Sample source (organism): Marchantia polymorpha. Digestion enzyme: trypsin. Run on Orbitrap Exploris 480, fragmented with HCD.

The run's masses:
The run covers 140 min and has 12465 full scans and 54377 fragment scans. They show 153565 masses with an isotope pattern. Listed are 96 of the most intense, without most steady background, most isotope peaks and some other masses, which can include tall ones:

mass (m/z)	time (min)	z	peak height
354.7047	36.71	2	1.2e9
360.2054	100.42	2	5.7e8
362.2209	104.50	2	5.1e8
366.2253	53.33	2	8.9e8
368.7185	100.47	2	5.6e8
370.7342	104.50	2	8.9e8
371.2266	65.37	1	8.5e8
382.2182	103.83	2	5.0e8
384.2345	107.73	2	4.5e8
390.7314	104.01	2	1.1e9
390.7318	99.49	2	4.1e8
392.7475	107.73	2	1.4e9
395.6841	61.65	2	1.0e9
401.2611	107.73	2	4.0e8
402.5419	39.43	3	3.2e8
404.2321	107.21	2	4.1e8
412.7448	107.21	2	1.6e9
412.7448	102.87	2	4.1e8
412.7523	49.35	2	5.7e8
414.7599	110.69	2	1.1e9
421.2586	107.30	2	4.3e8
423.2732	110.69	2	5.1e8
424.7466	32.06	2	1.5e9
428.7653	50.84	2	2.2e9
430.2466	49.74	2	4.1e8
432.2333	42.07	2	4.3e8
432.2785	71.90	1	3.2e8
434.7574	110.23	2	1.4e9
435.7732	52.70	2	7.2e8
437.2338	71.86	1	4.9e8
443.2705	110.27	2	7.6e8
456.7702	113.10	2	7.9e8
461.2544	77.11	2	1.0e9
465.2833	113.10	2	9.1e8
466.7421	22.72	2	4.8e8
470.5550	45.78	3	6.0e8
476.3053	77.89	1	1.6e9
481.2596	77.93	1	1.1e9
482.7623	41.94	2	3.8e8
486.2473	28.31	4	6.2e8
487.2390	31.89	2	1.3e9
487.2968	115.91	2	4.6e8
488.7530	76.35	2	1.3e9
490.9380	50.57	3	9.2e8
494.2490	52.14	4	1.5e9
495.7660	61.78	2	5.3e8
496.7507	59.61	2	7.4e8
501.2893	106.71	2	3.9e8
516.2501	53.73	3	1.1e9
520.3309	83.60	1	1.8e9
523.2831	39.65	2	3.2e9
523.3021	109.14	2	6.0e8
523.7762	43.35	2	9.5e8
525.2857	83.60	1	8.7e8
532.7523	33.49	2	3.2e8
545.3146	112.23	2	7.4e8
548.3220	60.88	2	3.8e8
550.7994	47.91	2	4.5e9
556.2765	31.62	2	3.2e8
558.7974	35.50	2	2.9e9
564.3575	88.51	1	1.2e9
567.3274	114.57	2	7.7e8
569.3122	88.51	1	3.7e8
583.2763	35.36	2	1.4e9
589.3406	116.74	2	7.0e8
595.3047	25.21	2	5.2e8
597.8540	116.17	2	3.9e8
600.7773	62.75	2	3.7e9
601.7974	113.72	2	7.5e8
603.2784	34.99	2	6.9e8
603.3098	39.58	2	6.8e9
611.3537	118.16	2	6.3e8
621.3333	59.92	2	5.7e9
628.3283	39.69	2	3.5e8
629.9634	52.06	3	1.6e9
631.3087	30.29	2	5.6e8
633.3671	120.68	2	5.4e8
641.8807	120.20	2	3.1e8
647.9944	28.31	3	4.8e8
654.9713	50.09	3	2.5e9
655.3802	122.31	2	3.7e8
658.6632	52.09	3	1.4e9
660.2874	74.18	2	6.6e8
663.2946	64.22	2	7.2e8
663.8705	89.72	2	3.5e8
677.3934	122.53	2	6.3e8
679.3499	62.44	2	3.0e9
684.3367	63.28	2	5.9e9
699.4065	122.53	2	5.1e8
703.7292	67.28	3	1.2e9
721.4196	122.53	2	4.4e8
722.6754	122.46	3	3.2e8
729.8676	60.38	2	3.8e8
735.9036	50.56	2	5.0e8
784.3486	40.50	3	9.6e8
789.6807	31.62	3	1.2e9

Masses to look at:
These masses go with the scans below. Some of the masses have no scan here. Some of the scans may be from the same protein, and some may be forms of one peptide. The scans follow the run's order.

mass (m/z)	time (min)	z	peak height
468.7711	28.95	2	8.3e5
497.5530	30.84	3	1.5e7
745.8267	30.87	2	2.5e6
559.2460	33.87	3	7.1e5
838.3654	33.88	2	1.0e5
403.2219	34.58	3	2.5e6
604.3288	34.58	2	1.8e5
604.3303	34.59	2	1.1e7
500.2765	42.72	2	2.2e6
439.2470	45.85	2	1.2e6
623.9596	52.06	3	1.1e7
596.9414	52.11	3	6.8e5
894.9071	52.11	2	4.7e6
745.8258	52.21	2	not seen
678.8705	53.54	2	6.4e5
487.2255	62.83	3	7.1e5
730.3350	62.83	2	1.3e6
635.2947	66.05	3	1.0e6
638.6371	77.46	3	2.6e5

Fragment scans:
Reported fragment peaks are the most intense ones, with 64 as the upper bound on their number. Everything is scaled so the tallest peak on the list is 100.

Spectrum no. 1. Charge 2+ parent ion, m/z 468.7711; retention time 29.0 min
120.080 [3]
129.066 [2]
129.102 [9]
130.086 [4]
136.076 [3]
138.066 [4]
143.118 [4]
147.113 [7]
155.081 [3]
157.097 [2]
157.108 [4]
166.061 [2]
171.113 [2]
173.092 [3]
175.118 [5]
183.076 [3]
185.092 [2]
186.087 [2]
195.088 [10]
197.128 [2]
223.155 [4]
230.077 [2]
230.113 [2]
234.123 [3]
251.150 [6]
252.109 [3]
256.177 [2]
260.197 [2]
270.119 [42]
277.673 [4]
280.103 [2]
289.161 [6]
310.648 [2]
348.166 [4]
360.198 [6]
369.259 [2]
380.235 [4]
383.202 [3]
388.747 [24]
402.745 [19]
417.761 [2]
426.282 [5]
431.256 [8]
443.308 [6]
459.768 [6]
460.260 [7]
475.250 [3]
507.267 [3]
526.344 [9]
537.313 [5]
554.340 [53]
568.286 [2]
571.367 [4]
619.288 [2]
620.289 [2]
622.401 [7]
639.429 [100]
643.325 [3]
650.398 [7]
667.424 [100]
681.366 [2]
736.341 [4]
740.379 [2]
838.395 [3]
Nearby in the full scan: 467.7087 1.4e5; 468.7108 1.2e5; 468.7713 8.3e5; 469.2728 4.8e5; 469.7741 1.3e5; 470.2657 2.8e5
Likeliest peptide: RVLGQLHGG - very high
Identified fragments: {"b6": 667.424, "a6": 639.429, "b5": 554.340, "y3": 270.119, "b7^2": 402.745, "int HG": 195.088, "a5": 526.344, "b8^2": 431.256, "precursor-NH3^2": 460.260, "b6-NH3": 650.398, "precursor-H2O^2": 459.768, "int LH": 251.150, "b4": 426.282, "b5-NH3": 537.313, "int LH-CO": 223.155, "b5^2": 277.673, "int LG-CO": 143.118, "y4": 383.202, "y3-H2O": 252.109, "b2": 256.177, "y7": 681.366, "b3": 369.259, "y6": 568.286, "int GQ": 186.087, "int LG": 171.113}

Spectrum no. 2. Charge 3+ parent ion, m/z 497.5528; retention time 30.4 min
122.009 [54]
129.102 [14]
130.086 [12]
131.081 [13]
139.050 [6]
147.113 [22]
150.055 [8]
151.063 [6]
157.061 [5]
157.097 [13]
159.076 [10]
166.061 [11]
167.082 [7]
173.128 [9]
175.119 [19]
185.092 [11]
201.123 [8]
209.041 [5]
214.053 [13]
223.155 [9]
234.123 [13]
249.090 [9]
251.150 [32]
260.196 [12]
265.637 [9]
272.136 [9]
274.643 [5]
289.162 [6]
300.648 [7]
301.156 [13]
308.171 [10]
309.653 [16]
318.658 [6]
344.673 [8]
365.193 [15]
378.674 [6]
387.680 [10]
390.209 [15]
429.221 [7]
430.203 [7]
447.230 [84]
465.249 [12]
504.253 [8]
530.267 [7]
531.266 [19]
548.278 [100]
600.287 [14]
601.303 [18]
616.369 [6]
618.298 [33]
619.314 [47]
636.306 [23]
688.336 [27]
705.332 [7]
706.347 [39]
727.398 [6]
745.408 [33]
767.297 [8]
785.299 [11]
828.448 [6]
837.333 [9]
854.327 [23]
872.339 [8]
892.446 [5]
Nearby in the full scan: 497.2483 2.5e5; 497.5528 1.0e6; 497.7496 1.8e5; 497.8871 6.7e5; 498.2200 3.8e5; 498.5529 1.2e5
Likeliest peptide: LHGGPSSC[Methylthio]SATGTNR - very high
Identified fragments: {"y5": 548.278, "y4": 447.230, "y6": 619.314, "y7": 706.347, "b7-H2O": 618.298, "b2": 251.150, "y7-H2O": 688.336, "b7": 636.306, "b9-H2O": 854.327, "b6-H2O": 531.266, "y1": 175.119, "y6-H2O": 601.303, "b7-H2O^2": 309.653, "y3": 390.209, "b4": 365.193, "int PS-CO": 157.097, "y6-H2O^2": 301.156, "int SA-CO": 131.081, "b8": 785.299, "int PS": 185.092, "int SA": 159.076, "b3": 308.171, "a2": 223.155, "y8-H2O": 837.333, "y2-NH3": 272.136, "y5-H2O^2": 265.637, "b8-H2O": 767.297, "y7-H2O^2": 344.673, "b9": 872.339, "y4-NH3": 430.203, "y5-H2O": 530.267, "y4-H2O": 429.221, "int PS-H2O": 167.082, "y2": 289.162, "b7^2": 318.658, "y5^2": 274.643}

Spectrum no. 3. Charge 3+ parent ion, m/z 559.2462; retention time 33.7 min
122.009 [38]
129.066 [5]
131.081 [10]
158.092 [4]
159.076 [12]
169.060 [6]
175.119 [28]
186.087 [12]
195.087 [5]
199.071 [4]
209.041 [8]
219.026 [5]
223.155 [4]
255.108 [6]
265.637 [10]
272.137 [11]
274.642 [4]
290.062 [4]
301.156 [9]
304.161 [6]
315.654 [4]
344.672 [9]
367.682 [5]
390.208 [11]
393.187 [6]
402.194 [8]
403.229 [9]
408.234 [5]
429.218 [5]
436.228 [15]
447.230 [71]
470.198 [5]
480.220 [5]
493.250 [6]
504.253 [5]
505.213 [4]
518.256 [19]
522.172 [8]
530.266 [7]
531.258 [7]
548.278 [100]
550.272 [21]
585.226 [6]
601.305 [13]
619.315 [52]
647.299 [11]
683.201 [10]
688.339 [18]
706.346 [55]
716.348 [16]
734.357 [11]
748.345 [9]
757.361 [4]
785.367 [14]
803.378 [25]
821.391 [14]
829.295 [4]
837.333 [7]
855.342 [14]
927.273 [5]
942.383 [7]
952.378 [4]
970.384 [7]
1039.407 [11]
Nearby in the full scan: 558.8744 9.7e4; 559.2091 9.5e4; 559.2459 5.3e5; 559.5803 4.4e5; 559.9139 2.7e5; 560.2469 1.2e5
Compared with scan 2, the neutral mass is about 185.08 Da heavier. Shared peaks include scan 2's y1, y3, y4, y5, y5^2, y6 and y7. Shifted by that mass: that scan's b2 to 436.228 (b4 here), b3 to 493.250 (b5 here), b4 to 550.272 (b6 here), b7 to 821.391 (b9 here), b8 to 970.384 (b10 here).
Likeliest peptide: GQLHGGPSSC[Methylthio]SATGTNR - very high
Identified fragments: {"y5": 548.278, "y4": 447.230, "y7": 706.346, "y6": 619.315, "y1": 175.119, "b9-H2O": 803.378, "b6": 550.272, "y7-H2O": 688.339, "b8-H2O": 716.348, "b4": 436.228, "b9": 821.391, "y8": 855.342, "y6-H2O": 601.305, "int SA": 159.076, "b2": 186.087, "b11-H2O": 1039.407, "y2-NH3": 272.137, "y3": 390.208, "b8": 734.357, "y5-H2O^2": 265.637, "int SA-CO": 131.081, "y6-H2O^2": 301.156, "y7-H2O^2": 344.672, "b9-H2O^2": 402.194, "y9": 942.383, "b10": 970.384, "y8-H2O": 837.333, "y5-H2O": 530.266, "b2-NH3": 169.060, "b5": 493.250, "int HG": 195.087, "b8^2": 367.682, "a4": 408.234, "y4-H2O": 429.218, "a2": 158.092, "b10-H2O": 952.378, "b7-NH3^2": 315.654, "y5^2": 274.642}

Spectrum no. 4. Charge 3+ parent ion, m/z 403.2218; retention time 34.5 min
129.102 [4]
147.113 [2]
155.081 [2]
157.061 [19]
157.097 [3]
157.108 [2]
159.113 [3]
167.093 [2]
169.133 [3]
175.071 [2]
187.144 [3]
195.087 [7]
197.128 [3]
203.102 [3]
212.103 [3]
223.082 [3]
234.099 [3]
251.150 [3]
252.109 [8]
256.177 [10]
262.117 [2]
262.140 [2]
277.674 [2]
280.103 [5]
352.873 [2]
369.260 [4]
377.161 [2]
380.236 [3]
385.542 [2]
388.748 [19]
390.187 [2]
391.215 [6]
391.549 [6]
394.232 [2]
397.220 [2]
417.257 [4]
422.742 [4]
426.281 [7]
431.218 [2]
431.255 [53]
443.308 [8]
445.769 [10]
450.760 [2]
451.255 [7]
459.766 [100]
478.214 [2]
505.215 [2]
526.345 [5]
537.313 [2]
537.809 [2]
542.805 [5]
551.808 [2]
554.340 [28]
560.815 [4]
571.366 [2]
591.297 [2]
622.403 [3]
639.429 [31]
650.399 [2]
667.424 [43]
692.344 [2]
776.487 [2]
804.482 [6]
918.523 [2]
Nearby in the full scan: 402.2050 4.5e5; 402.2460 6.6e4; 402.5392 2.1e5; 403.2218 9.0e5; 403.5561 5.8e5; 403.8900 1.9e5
Compared with scan 1, the neutral mass is about 271.12 Da heavier. Recurring here: scan 1's b2, b3, b4, b5, b5^2, b6 and b8^2.
Likeliest peptide: RVLGQLHGGPSS - very high
Identified fragments: {"b9^2": 459.766, "b8^2": 431.255, "b6": 667.424, "a6": 639.429, "b5": 554.340, "b2": 256.177, "int HGG": 252.109, "b9-NH3^2": 451.255, "b4": 426.281, "int HG": 195.087, "b7": 804.482, "a5": 526.345, "b11-H2O^2": 542.805, "b3": 369.260, "b8-NH3^2": 422.742, "int GGP": 212.103, "int LH": 251.150, "b9": 918.523, "a7": 776.487, "b6-NH3": 650.399, "y2-H2O": 175.071, "b9-H2O^2": 450.760, "int GP": 155.081, "b7-NH3^2": 394.232, "b5-NH3": 537.313, "b5^2": 277.674, "precursor-H2O^3": 397.220, "int HG-CO": 167.093, "y6-H2O^2": 262.117, "b11^2": 551.808}

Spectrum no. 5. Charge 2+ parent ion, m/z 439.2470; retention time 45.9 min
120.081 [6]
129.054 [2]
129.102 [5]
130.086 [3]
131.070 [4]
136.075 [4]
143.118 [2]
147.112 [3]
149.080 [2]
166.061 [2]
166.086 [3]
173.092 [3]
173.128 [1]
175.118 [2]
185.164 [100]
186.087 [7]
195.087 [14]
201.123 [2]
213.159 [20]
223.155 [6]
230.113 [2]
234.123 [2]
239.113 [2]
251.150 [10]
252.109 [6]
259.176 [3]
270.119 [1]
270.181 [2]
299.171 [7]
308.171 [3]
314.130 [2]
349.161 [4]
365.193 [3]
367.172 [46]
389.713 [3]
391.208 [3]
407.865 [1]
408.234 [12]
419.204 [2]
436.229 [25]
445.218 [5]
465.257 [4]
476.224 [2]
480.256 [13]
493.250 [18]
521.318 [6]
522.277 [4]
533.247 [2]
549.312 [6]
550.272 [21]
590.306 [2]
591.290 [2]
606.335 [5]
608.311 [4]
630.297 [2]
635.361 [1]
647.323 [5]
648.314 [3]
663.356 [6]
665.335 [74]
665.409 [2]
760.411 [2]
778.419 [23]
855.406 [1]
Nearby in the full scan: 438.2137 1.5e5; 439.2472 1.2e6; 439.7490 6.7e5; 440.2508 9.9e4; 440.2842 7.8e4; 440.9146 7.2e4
Likeliest peptide: VLGQLHGGP - very high
Identified fragments: {"a2": 185.164, "y7": 665.335, "y4": 367.172, "int GQLH": 436.229, "y8": 778.419, "b2": 213.159, "int HG": 195.087, "y5": 480.256, "int LH": 251.150, "int LGQ": 299.171, "int GQ": 186.087, "int LH-CO": 223.155, "int HGG": 252.109, "y4-H2O": 349.161, "y6": 608.311, "int LHG": 308.171, "y7-NH3": 648.314, "y2": 173.092, "int LHGG": 365.193, "y8^2": 389.713, "y6-NH3": 591.290, "y3": 230.113, "b3": 270.181}

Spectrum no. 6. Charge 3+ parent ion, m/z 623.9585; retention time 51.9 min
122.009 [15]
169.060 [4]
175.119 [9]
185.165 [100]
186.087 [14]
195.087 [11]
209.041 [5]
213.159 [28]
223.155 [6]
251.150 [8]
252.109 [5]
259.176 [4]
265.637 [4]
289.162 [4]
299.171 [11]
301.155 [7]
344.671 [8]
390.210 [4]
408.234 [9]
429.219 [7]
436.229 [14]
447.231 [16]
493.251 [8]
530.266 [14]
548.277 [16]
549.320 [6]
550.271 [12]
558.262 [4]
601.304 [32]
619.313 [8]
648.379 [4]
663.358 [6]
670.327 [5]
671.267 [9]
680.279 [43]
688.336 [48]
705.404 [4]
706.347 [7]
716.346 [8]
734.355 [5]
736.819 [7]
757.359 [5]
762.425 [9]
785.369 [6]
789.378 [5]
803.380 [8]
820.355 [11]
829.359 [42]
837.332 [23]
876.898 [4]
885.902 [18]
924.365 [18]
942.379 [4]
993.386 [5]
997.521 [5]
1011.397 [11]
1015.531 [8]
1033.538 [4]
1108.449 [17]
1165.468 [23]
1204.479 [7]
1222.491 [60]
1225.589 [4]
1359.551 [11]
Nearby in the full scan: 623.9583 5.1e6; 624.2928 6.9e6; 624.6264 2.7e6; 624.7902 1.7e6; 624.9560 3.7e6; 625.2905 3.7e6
Likeliest peptide: unassigned

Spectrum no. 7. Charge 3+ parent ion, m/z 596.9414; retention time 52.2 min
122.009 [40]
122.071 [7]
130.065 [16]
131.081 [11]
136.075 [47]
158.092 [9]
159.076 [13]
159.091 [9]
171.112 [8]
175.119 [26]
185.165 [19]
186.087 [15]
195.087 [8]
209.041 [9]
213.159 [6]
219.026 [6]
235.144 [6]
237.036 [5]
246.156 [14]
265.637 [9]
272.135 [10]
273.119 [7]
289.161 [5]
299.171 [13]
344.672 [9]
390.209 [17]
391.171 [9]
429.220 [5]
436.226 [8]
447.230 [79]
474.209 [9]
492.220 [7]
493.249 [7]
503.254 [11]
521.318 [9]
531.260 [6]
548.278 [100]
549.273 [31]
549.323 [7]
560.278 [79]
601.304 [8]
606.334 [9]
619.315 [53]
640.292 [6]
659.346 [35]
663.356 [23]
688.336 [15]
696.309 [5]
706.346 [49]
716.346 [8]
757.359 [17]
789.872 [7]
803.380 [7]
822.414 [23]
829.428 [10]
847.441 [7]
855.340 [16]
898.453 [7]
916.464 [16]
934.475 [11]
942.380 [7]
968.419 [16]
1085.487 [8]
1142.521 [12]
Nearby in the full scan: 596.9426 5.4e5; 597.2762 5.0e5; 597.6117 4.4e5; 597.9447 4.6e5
Relative to scan 3, the neutral mass is about 113.09 Da heavier. Recurring here: that scan's y1, y3, y4, y5, y6, y7, y8 and y9. Shifted by that mass: that scan's b2 to 299.171 (b3 here), b5 to 606.334 (b6 here), b6 to 663.356 (b7 here), b8 to 847.441 (b9 here), b9 to 934.475 (b10 here).
Likeliest peptide: LGQLHGGPSSC[Methylthio]SATGTNR - very high
Identified fragments: {"y5": 548.278, "y4": 447.230, "y6": 619.315, "y7": 706.346, "y1": 175.119, "b7": 663.356, "y3": 390.209, "b10-H2O": 916.464, "y8": 855.340, "int GQ": 186.087, "y7-H2O": 688.336, "b3": 299.171, "int SA": 159.076, "b10": 934.475, "int SA-CO": 131.081, "y2-NH3": 272.135, "b9-H2O": 829.428, "y5-H2O^2": 265.637, "int SC[Methylthio]-CO": 209.041, "y7-H2O^2": 344.672, "y1-NH3": 158.092, "b6": 606.334, "int GQLH": 436.226, "int HG": 195.087, "y6-H2O": 601.304, "b2": 171.112, "b9": 847.441, "y9": 942.380, "int GTN": 273.119, "int SC[Methylthio]-H2O": 219.026, "y4-H2O": 429.220, "y2": 289.161, "int SC[Methylthio]": 237.036}

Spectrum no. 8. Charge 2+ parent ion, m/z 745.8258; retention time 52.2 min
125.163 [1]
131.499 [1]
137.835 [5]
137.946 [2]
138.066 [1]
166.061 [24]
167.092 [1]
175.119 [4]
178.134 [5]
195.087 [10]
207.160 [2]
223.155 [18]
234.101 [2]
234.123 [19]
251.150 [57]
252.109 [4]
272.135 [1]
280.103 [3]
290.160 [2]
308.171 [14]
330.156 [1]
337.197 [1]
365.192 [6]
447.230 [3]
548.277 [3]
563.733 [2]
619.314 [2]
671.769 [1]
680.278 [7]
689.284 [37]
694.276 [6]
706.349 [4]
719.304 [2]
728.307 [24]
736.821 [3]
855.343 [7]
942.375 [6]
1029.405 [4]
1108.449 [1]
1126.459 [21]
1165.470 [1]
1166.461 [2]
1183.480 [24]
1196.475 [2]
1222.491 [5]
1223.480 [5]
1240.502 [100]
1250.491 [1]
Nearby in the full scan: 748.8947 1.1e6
Same neutral mass as scan 2, in a different charge state, but 22 min later. The peaks in common include scan 2's b2, b3, b4, y1, y4, y5, y6 and y7.
Likeliest peptide: LHGGPSSC[Methylthio]SATGTNR - very high
Identified fragments: {"y13": 1240.502, "b2": 251.150, "y14^2": 689.284, "y12": 1183.480, "y11": 1126.459, "a2": 223.155, "b3": 308.171, "int HG": 195.087, "y14-H2O^2": 680.278, "y8": 855.343, "y9": 942.375, "b4": 365.192, "y13-NH3": 1223.480, "y13-H2O": 1222.491, "int HGG": 252.109, "y7": 706.349, "y1": 175.119, "y10": 1029.405, "y4": 447.230, "y5": 548.277, "precursor-H2O^2": 736.821, "b3-H2O": 290.160, "y6": 619.314, "y11^2": 563.733, "y12-NH3": 1166.461, "a4": 337.197, "y11-H2O": 1108.449, "y2-NH3": 272.135, "int HG-CO": 167.092, "y12-H2O": 1165.470}

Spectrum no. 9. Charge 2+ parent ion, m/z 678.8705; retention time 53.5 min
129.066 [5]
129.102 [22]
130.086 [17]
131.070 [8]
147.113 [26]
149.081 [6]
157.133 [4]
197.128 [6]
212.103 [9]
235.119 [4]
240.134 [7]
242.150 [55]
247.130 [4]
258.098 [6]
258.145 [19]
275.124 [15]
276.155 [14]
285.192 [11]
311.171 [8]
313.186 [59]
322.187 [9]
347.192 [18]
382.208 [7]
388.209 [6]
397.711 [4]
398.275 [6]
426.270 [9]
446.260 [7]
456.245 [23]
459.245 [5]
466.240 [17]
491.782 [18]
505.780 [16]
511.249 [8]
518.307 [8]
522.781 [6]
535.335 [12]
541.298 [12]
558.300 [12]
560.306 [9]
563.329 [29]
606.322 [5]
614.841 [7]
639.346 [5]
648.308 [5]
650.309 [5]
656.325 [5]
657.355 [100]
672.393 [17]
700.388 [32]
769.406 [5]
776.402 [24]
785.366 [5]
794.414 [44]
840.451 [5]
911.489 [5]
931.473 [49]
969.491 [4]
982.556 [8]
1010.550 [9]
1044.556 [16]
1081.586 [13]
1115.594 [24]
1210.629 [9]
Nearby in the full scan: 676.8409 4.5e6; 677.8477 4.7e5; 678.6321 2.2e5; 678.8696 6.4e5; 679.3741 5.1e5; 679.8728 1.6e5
Likeliest peptide: GAIAIHHPNVAEK - very high
Identified fragments: {"y6": 657.355, "b4": 313.186, "b3": 242.150, "y8": 931.473, "y7": 794.414, "b7": 700.388, "b6": 563.329, "y1": 147.113, "y10": 1115.594, "y7-H2O": 776.402, "b9^2": 456.245, "y1-H2O": 129.102, "y2-H2O": 258.145, "y3": 347.192, "a7": 672.393, "y1-NH3": 130.086, "y8^2": 466.240, "b10^2": 505.780, "y9": 1044.556, "int HH": 275.124, "y2": 276.155, "b11": 1081.586, "a6": 535.335, "b11^2": 541.298, "y10^2": 558.300, "a4": 285.192, "b12": 1210.629, "int AIH": 322.187, "b10": 1010.550, "b5": 426.270, "y5": 560.306, "int PN": 212.103, "int PNVAE": 511.249, "int PNV": 311.171, "a10": 982.556, "int PNVA": 382.208, "y11^2": 614.841, "y4": 446.260, "int IHH": 388.209, "y9^2": 522.781, "a5": 398.275, "b2": 129.066, "int AIHH": 459.245, "y6-H2O": 639.346, "b9": 911.489, "int HH-CO": 247.130, "y7^2": 397.711, "int HP": 235.119}

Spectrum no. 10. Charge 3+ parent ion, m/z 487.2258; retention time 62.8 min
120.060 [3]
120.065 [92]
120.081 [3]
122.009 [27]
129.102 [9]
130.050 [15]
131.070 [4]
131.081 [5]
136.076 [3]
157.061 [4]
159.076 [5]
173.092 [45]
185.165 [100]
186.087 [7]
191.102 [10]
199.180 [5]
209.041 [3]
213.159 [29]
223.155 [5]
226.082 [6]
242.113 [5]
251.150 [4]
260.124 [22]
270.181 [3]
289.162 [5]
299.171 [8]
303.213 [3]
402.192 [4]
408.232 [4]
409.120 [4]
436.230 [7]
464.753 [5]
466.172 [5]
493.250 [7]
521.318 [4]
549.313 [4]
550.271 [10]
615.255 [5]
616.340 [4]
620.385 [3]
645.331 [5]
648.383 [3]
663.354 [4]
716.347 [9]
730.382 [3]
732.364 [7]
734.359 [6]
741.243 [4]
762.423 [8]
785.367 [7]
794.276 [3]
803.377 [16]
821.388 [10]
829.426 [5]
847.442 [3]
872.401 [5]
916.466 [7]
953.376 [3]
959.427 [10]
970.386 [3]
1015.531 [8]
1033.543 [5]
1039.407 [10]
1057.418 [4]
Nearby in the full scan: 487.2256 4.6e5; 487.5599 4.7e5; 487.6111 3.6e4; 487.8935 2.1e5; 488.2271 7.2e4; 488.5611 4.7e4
Likeliest peptide: VLGQLHGGPSSC[Methylthio]SAT - very high
Identified fragments: {"a2": 185.165, "y1": 120.065, "y2-H2O": 173.092, "b2": 213.159, "y3-H2O": 260.124, "y2": 191.102, "int LGQ": 299.171, "b11-H2O": 1015.531, "b8": 762.423, "int GQ": 186.087, "int GQLH": 436.230, "y10-H2O^2": 466.172, "int GPS": 242.113, "int SA": 159.076, "b11": 1033.543, "b10-H2O^2": 464.753, "int SA-CO": 131.081, "y13-H2O^2": 615.255, "int LH-CO": 223.155, "int LH": 251.150, "y4-H2O": 409.120, "y9-H2O": 794.276, "b3": 270.181, "b6": 648.383, "a6": 620.385}

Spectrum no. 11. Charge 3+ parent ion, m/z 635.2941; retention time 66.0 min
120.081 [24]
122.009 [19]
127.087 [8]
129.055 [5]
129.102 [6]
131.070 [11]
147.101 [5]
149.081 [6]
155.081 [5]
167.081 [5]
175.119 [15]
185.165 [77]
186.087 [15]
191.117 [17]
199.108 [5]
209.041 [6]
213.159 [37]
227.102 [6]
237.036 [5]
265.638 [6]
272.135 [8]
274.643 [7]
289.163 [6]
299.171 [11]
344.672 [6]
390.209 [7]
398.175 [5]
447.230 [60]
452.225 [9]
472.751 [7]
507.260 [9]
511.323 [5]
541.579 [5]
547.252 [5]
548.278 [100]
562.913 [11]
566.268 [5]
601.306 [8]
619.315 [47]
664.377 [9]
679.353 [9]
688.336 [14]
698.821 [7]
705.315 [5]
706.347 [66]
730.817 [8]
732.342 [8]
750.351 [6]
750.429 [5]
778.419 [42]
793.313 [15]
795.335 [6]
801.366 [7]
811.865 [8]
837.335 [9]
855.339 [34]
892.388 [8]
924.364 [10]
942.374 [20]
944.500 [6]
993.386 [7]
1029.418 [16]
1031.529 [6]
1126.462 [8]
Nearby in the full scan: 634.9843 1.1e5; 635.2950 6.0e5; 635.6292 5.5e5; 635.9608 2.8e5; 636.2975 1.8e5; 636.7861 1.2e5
Against scan 7, this peptide measures about 115.06 Da heavier. Shared peaks include that scan's y2, y3, y4, y5, y6, y7, y8 and y9. Moved by the same mass: scan 7's b7 to 778.419 (b8 here).
Likeliest peptide: VLGQLH[Oxidation]GGPSSC[Methylthio]SATGTNR - high
Identified fragments: {"y5": 548.278, "a2": 185.165, "y7": 706.347, "y4": 447.230, "y6": 619.315, "b8": 778.419, "b2": 213.159, "y8": 855.339, "y9": 942.374, "int GQ": 186.087, "y1": 175.119, "y7-H2O": 688.336, "int LGQ": 299.171, "y9-H2O": 924.364, "y8-H2O": 837.335, "int GQLH[Oxidation]": 452.225, "b6": 664.377, "y11": 1126.462, "y6-H2O": 601.306, "int GP-CO": 127.087, "y2-NH3": 272.135, "b10-H2O^2": 472.751, "y5^2": 274.643, "y3": 390.209, "y2": 289.163, "y7-H2O^2": 344.672, "b11-H2O": 1031.529, "y5-H2O^2": 265.638, "int SC[Methylthio]-CO": 209.041, "b10-H2O": 944.500, "b5": 511.323, "a8": 750.429, "int GP": 155.081, "int SC[Methylthio]": 237.036}

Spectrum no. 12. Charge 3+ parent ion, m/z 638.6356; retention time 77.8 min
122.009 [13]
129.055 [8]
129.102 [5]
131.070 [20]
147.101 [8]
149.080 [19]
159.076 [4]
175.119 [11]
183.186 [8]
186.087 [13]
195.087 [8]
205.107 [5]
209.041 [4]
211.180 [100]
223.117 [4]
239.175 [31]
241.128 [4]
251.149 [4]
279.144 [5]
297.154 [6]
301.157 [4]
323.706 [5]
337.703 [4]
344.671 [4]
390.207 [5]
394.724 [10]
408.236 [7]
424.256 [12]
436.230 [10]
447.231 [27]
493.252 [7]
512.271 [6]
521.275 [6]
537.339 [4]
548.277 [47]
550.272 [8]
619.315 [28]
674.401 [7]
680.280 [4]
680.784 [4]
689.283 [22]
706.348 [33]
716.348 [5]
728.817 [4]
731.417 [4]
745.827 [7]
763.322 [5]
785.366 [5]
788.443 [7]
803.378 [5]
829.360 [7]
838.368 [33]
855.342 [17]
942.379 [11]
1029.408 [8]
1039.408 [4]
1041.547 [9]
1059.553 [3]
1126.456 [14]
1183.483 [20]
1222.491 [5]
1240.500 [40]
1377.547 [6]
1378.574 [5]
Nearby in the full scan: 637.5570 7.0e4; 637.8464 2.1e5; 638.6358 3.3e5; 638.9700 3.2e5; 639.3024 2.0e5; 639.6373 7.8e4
Compared with scan 11, this peptide measures about 10.02 Da heavier. Shared peaks include scan 11's y3, y4, y5, y6, y7, y8, y9 and y11. Moved by the same mass: scan 11's b6 to 674.401, b8 to 788.443.
Likeliest peptide: [Delta:H(2)C(2)]-VLGQLHGGPSSC[Methylthio]SATGTNR - moderate
Identified fragments: {"a2": 211.180, "y5": 548.277, "y13": 1240.500, "y17^2": 838.368, "y7": 706.348, "b2": 239.175, "y6": 619.315, "y4": 447.231, "y14^2": 689.283, "y12": 1183.483, "y8": 855.342, "y11": 1126.456, "int GQ": 186.087, "b4": 424.256, "y1": 175.119, "y9": 942.379, "b8^2": 394.724, "int GQLH": 436.230, "b11-H2O": 1041.547, "int HG": 195.087, "y10": 1029.408, "b8": 788.443, "y17-H2O^2": 829.360, "b6": 674.401, "y15^2": 745.827, "y14": 1377.547, "b11-H2O^2": 521.275, "y13-H2O": 1222.491, "y3": 390.207, "b5": 537.339, "b7": 731.417, "y14-H2O^2 iso1": 680.784, "y6-H2O^2": 301.157, "b6^2": 337.703, "int SA": 159.076, "y14-H2O^2": 680.280, "y7-H2O^2": 344.671, "int LH": 251.149, "b11": 1059.553}

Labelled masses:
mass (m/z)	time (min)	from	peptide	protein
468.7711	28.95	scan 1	RVLGQLHGG	Protease 1 (P15636) of Achromobacter lyticus, a contaminant
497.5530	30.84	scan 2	LHGGPSSC[Methylthio]SATGTNR	Protease 1 (P15636) of Achromobacter lyticus, a contaminant
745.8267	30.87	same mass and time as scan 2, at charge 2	LHGGPSSC[Methylthio]SATGTNR	Protease 1 (P15636) of Achromobacter lyticus, a contaminant
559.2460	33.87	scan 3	GQLHGGPSSC[Methylthio]SATGTNR	Protease 1 (P15636) of Achromobacter lyticus, a contaminant
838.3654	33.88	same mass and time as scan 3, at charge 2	GQLHGGPSSC[Methylthio]SATGTNR	Protease 1 (P15636) of Achromobacter lyticus, a contaminant
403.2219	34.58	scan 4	RVLGQLHGGPSS	Protease 1 (P15636) of Achromobacter lyticus, a contaminant
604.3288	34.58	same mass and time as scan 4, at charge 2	RVLGQLHGGPSS	Protease 1 (P15636) of Achromobacter lyticus, a contaminant
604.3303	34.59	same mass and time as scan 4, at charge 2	RVLGQLHGGPSS	Protease 1 (P15636) of Achromobacter lyticus, a contaminant
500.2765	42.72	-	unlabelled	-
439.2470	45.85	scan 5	VLGQLHGGP	Protease 1 (P15636) of Achromobacter lyticus, a contaminant
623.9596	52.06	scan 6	unlabelled	-
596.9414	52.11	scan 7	LGQLHGGPSSC[Methylthio]SATGTNR	Protease 1 (P15636) of Achromobacter lyticus, a contaminant
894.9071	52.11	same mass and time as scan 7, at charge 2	LGQLHGGPSSC[Methylthio]SATGTNR	Protease 1 (P15636) of Achromobacter lyticus, a contaminant
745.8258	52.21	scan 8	LHGGPSSC[Methylthio]SATGTNR	Protease 1 (P15636) of Achromobacter lyticus, a contaminant
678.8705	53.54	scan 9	GAIAIHHPNVAEK	Protease 1 (P15636) of Achromobacter lyticus, a contaminant
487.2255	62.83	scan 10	VLGQLHGGPSSC[Methylthio]SAT	Protease 1 (P15636) of Achromobacter lyticus, a contaminant
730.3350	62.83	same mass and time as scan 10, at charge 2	VLGQLHGGPSSC[Methylthio]SAT	Protease 1 (P15636) of Achromobacter lyticus, a contaminant
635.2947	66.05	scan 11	VLGQLH[Oxidation]GGPSSC[Methylthio]SATGTNR	Protease 1 (P15636) of Achromobacter lyticus, a contaminant
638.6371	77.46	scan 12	[Delta:H(2)C(2)]-VLGQLHGGPSSC[Methylthio]SATGTNR (uncertain)	Protease 1 (P15636) of Achromobacter lyticus, a contaminant, if the peptide is right

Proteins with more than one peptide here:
- Scans 1, 2, 3, 4, 5, 7, 8, 9, 10 and 11: 9 peptides of Protease 1 (P15636, Achromobacter lyticus), a common contaminant. These scans cover residues 348-360 and 409-428 of its 653 residues. Scan 12 may belong here too.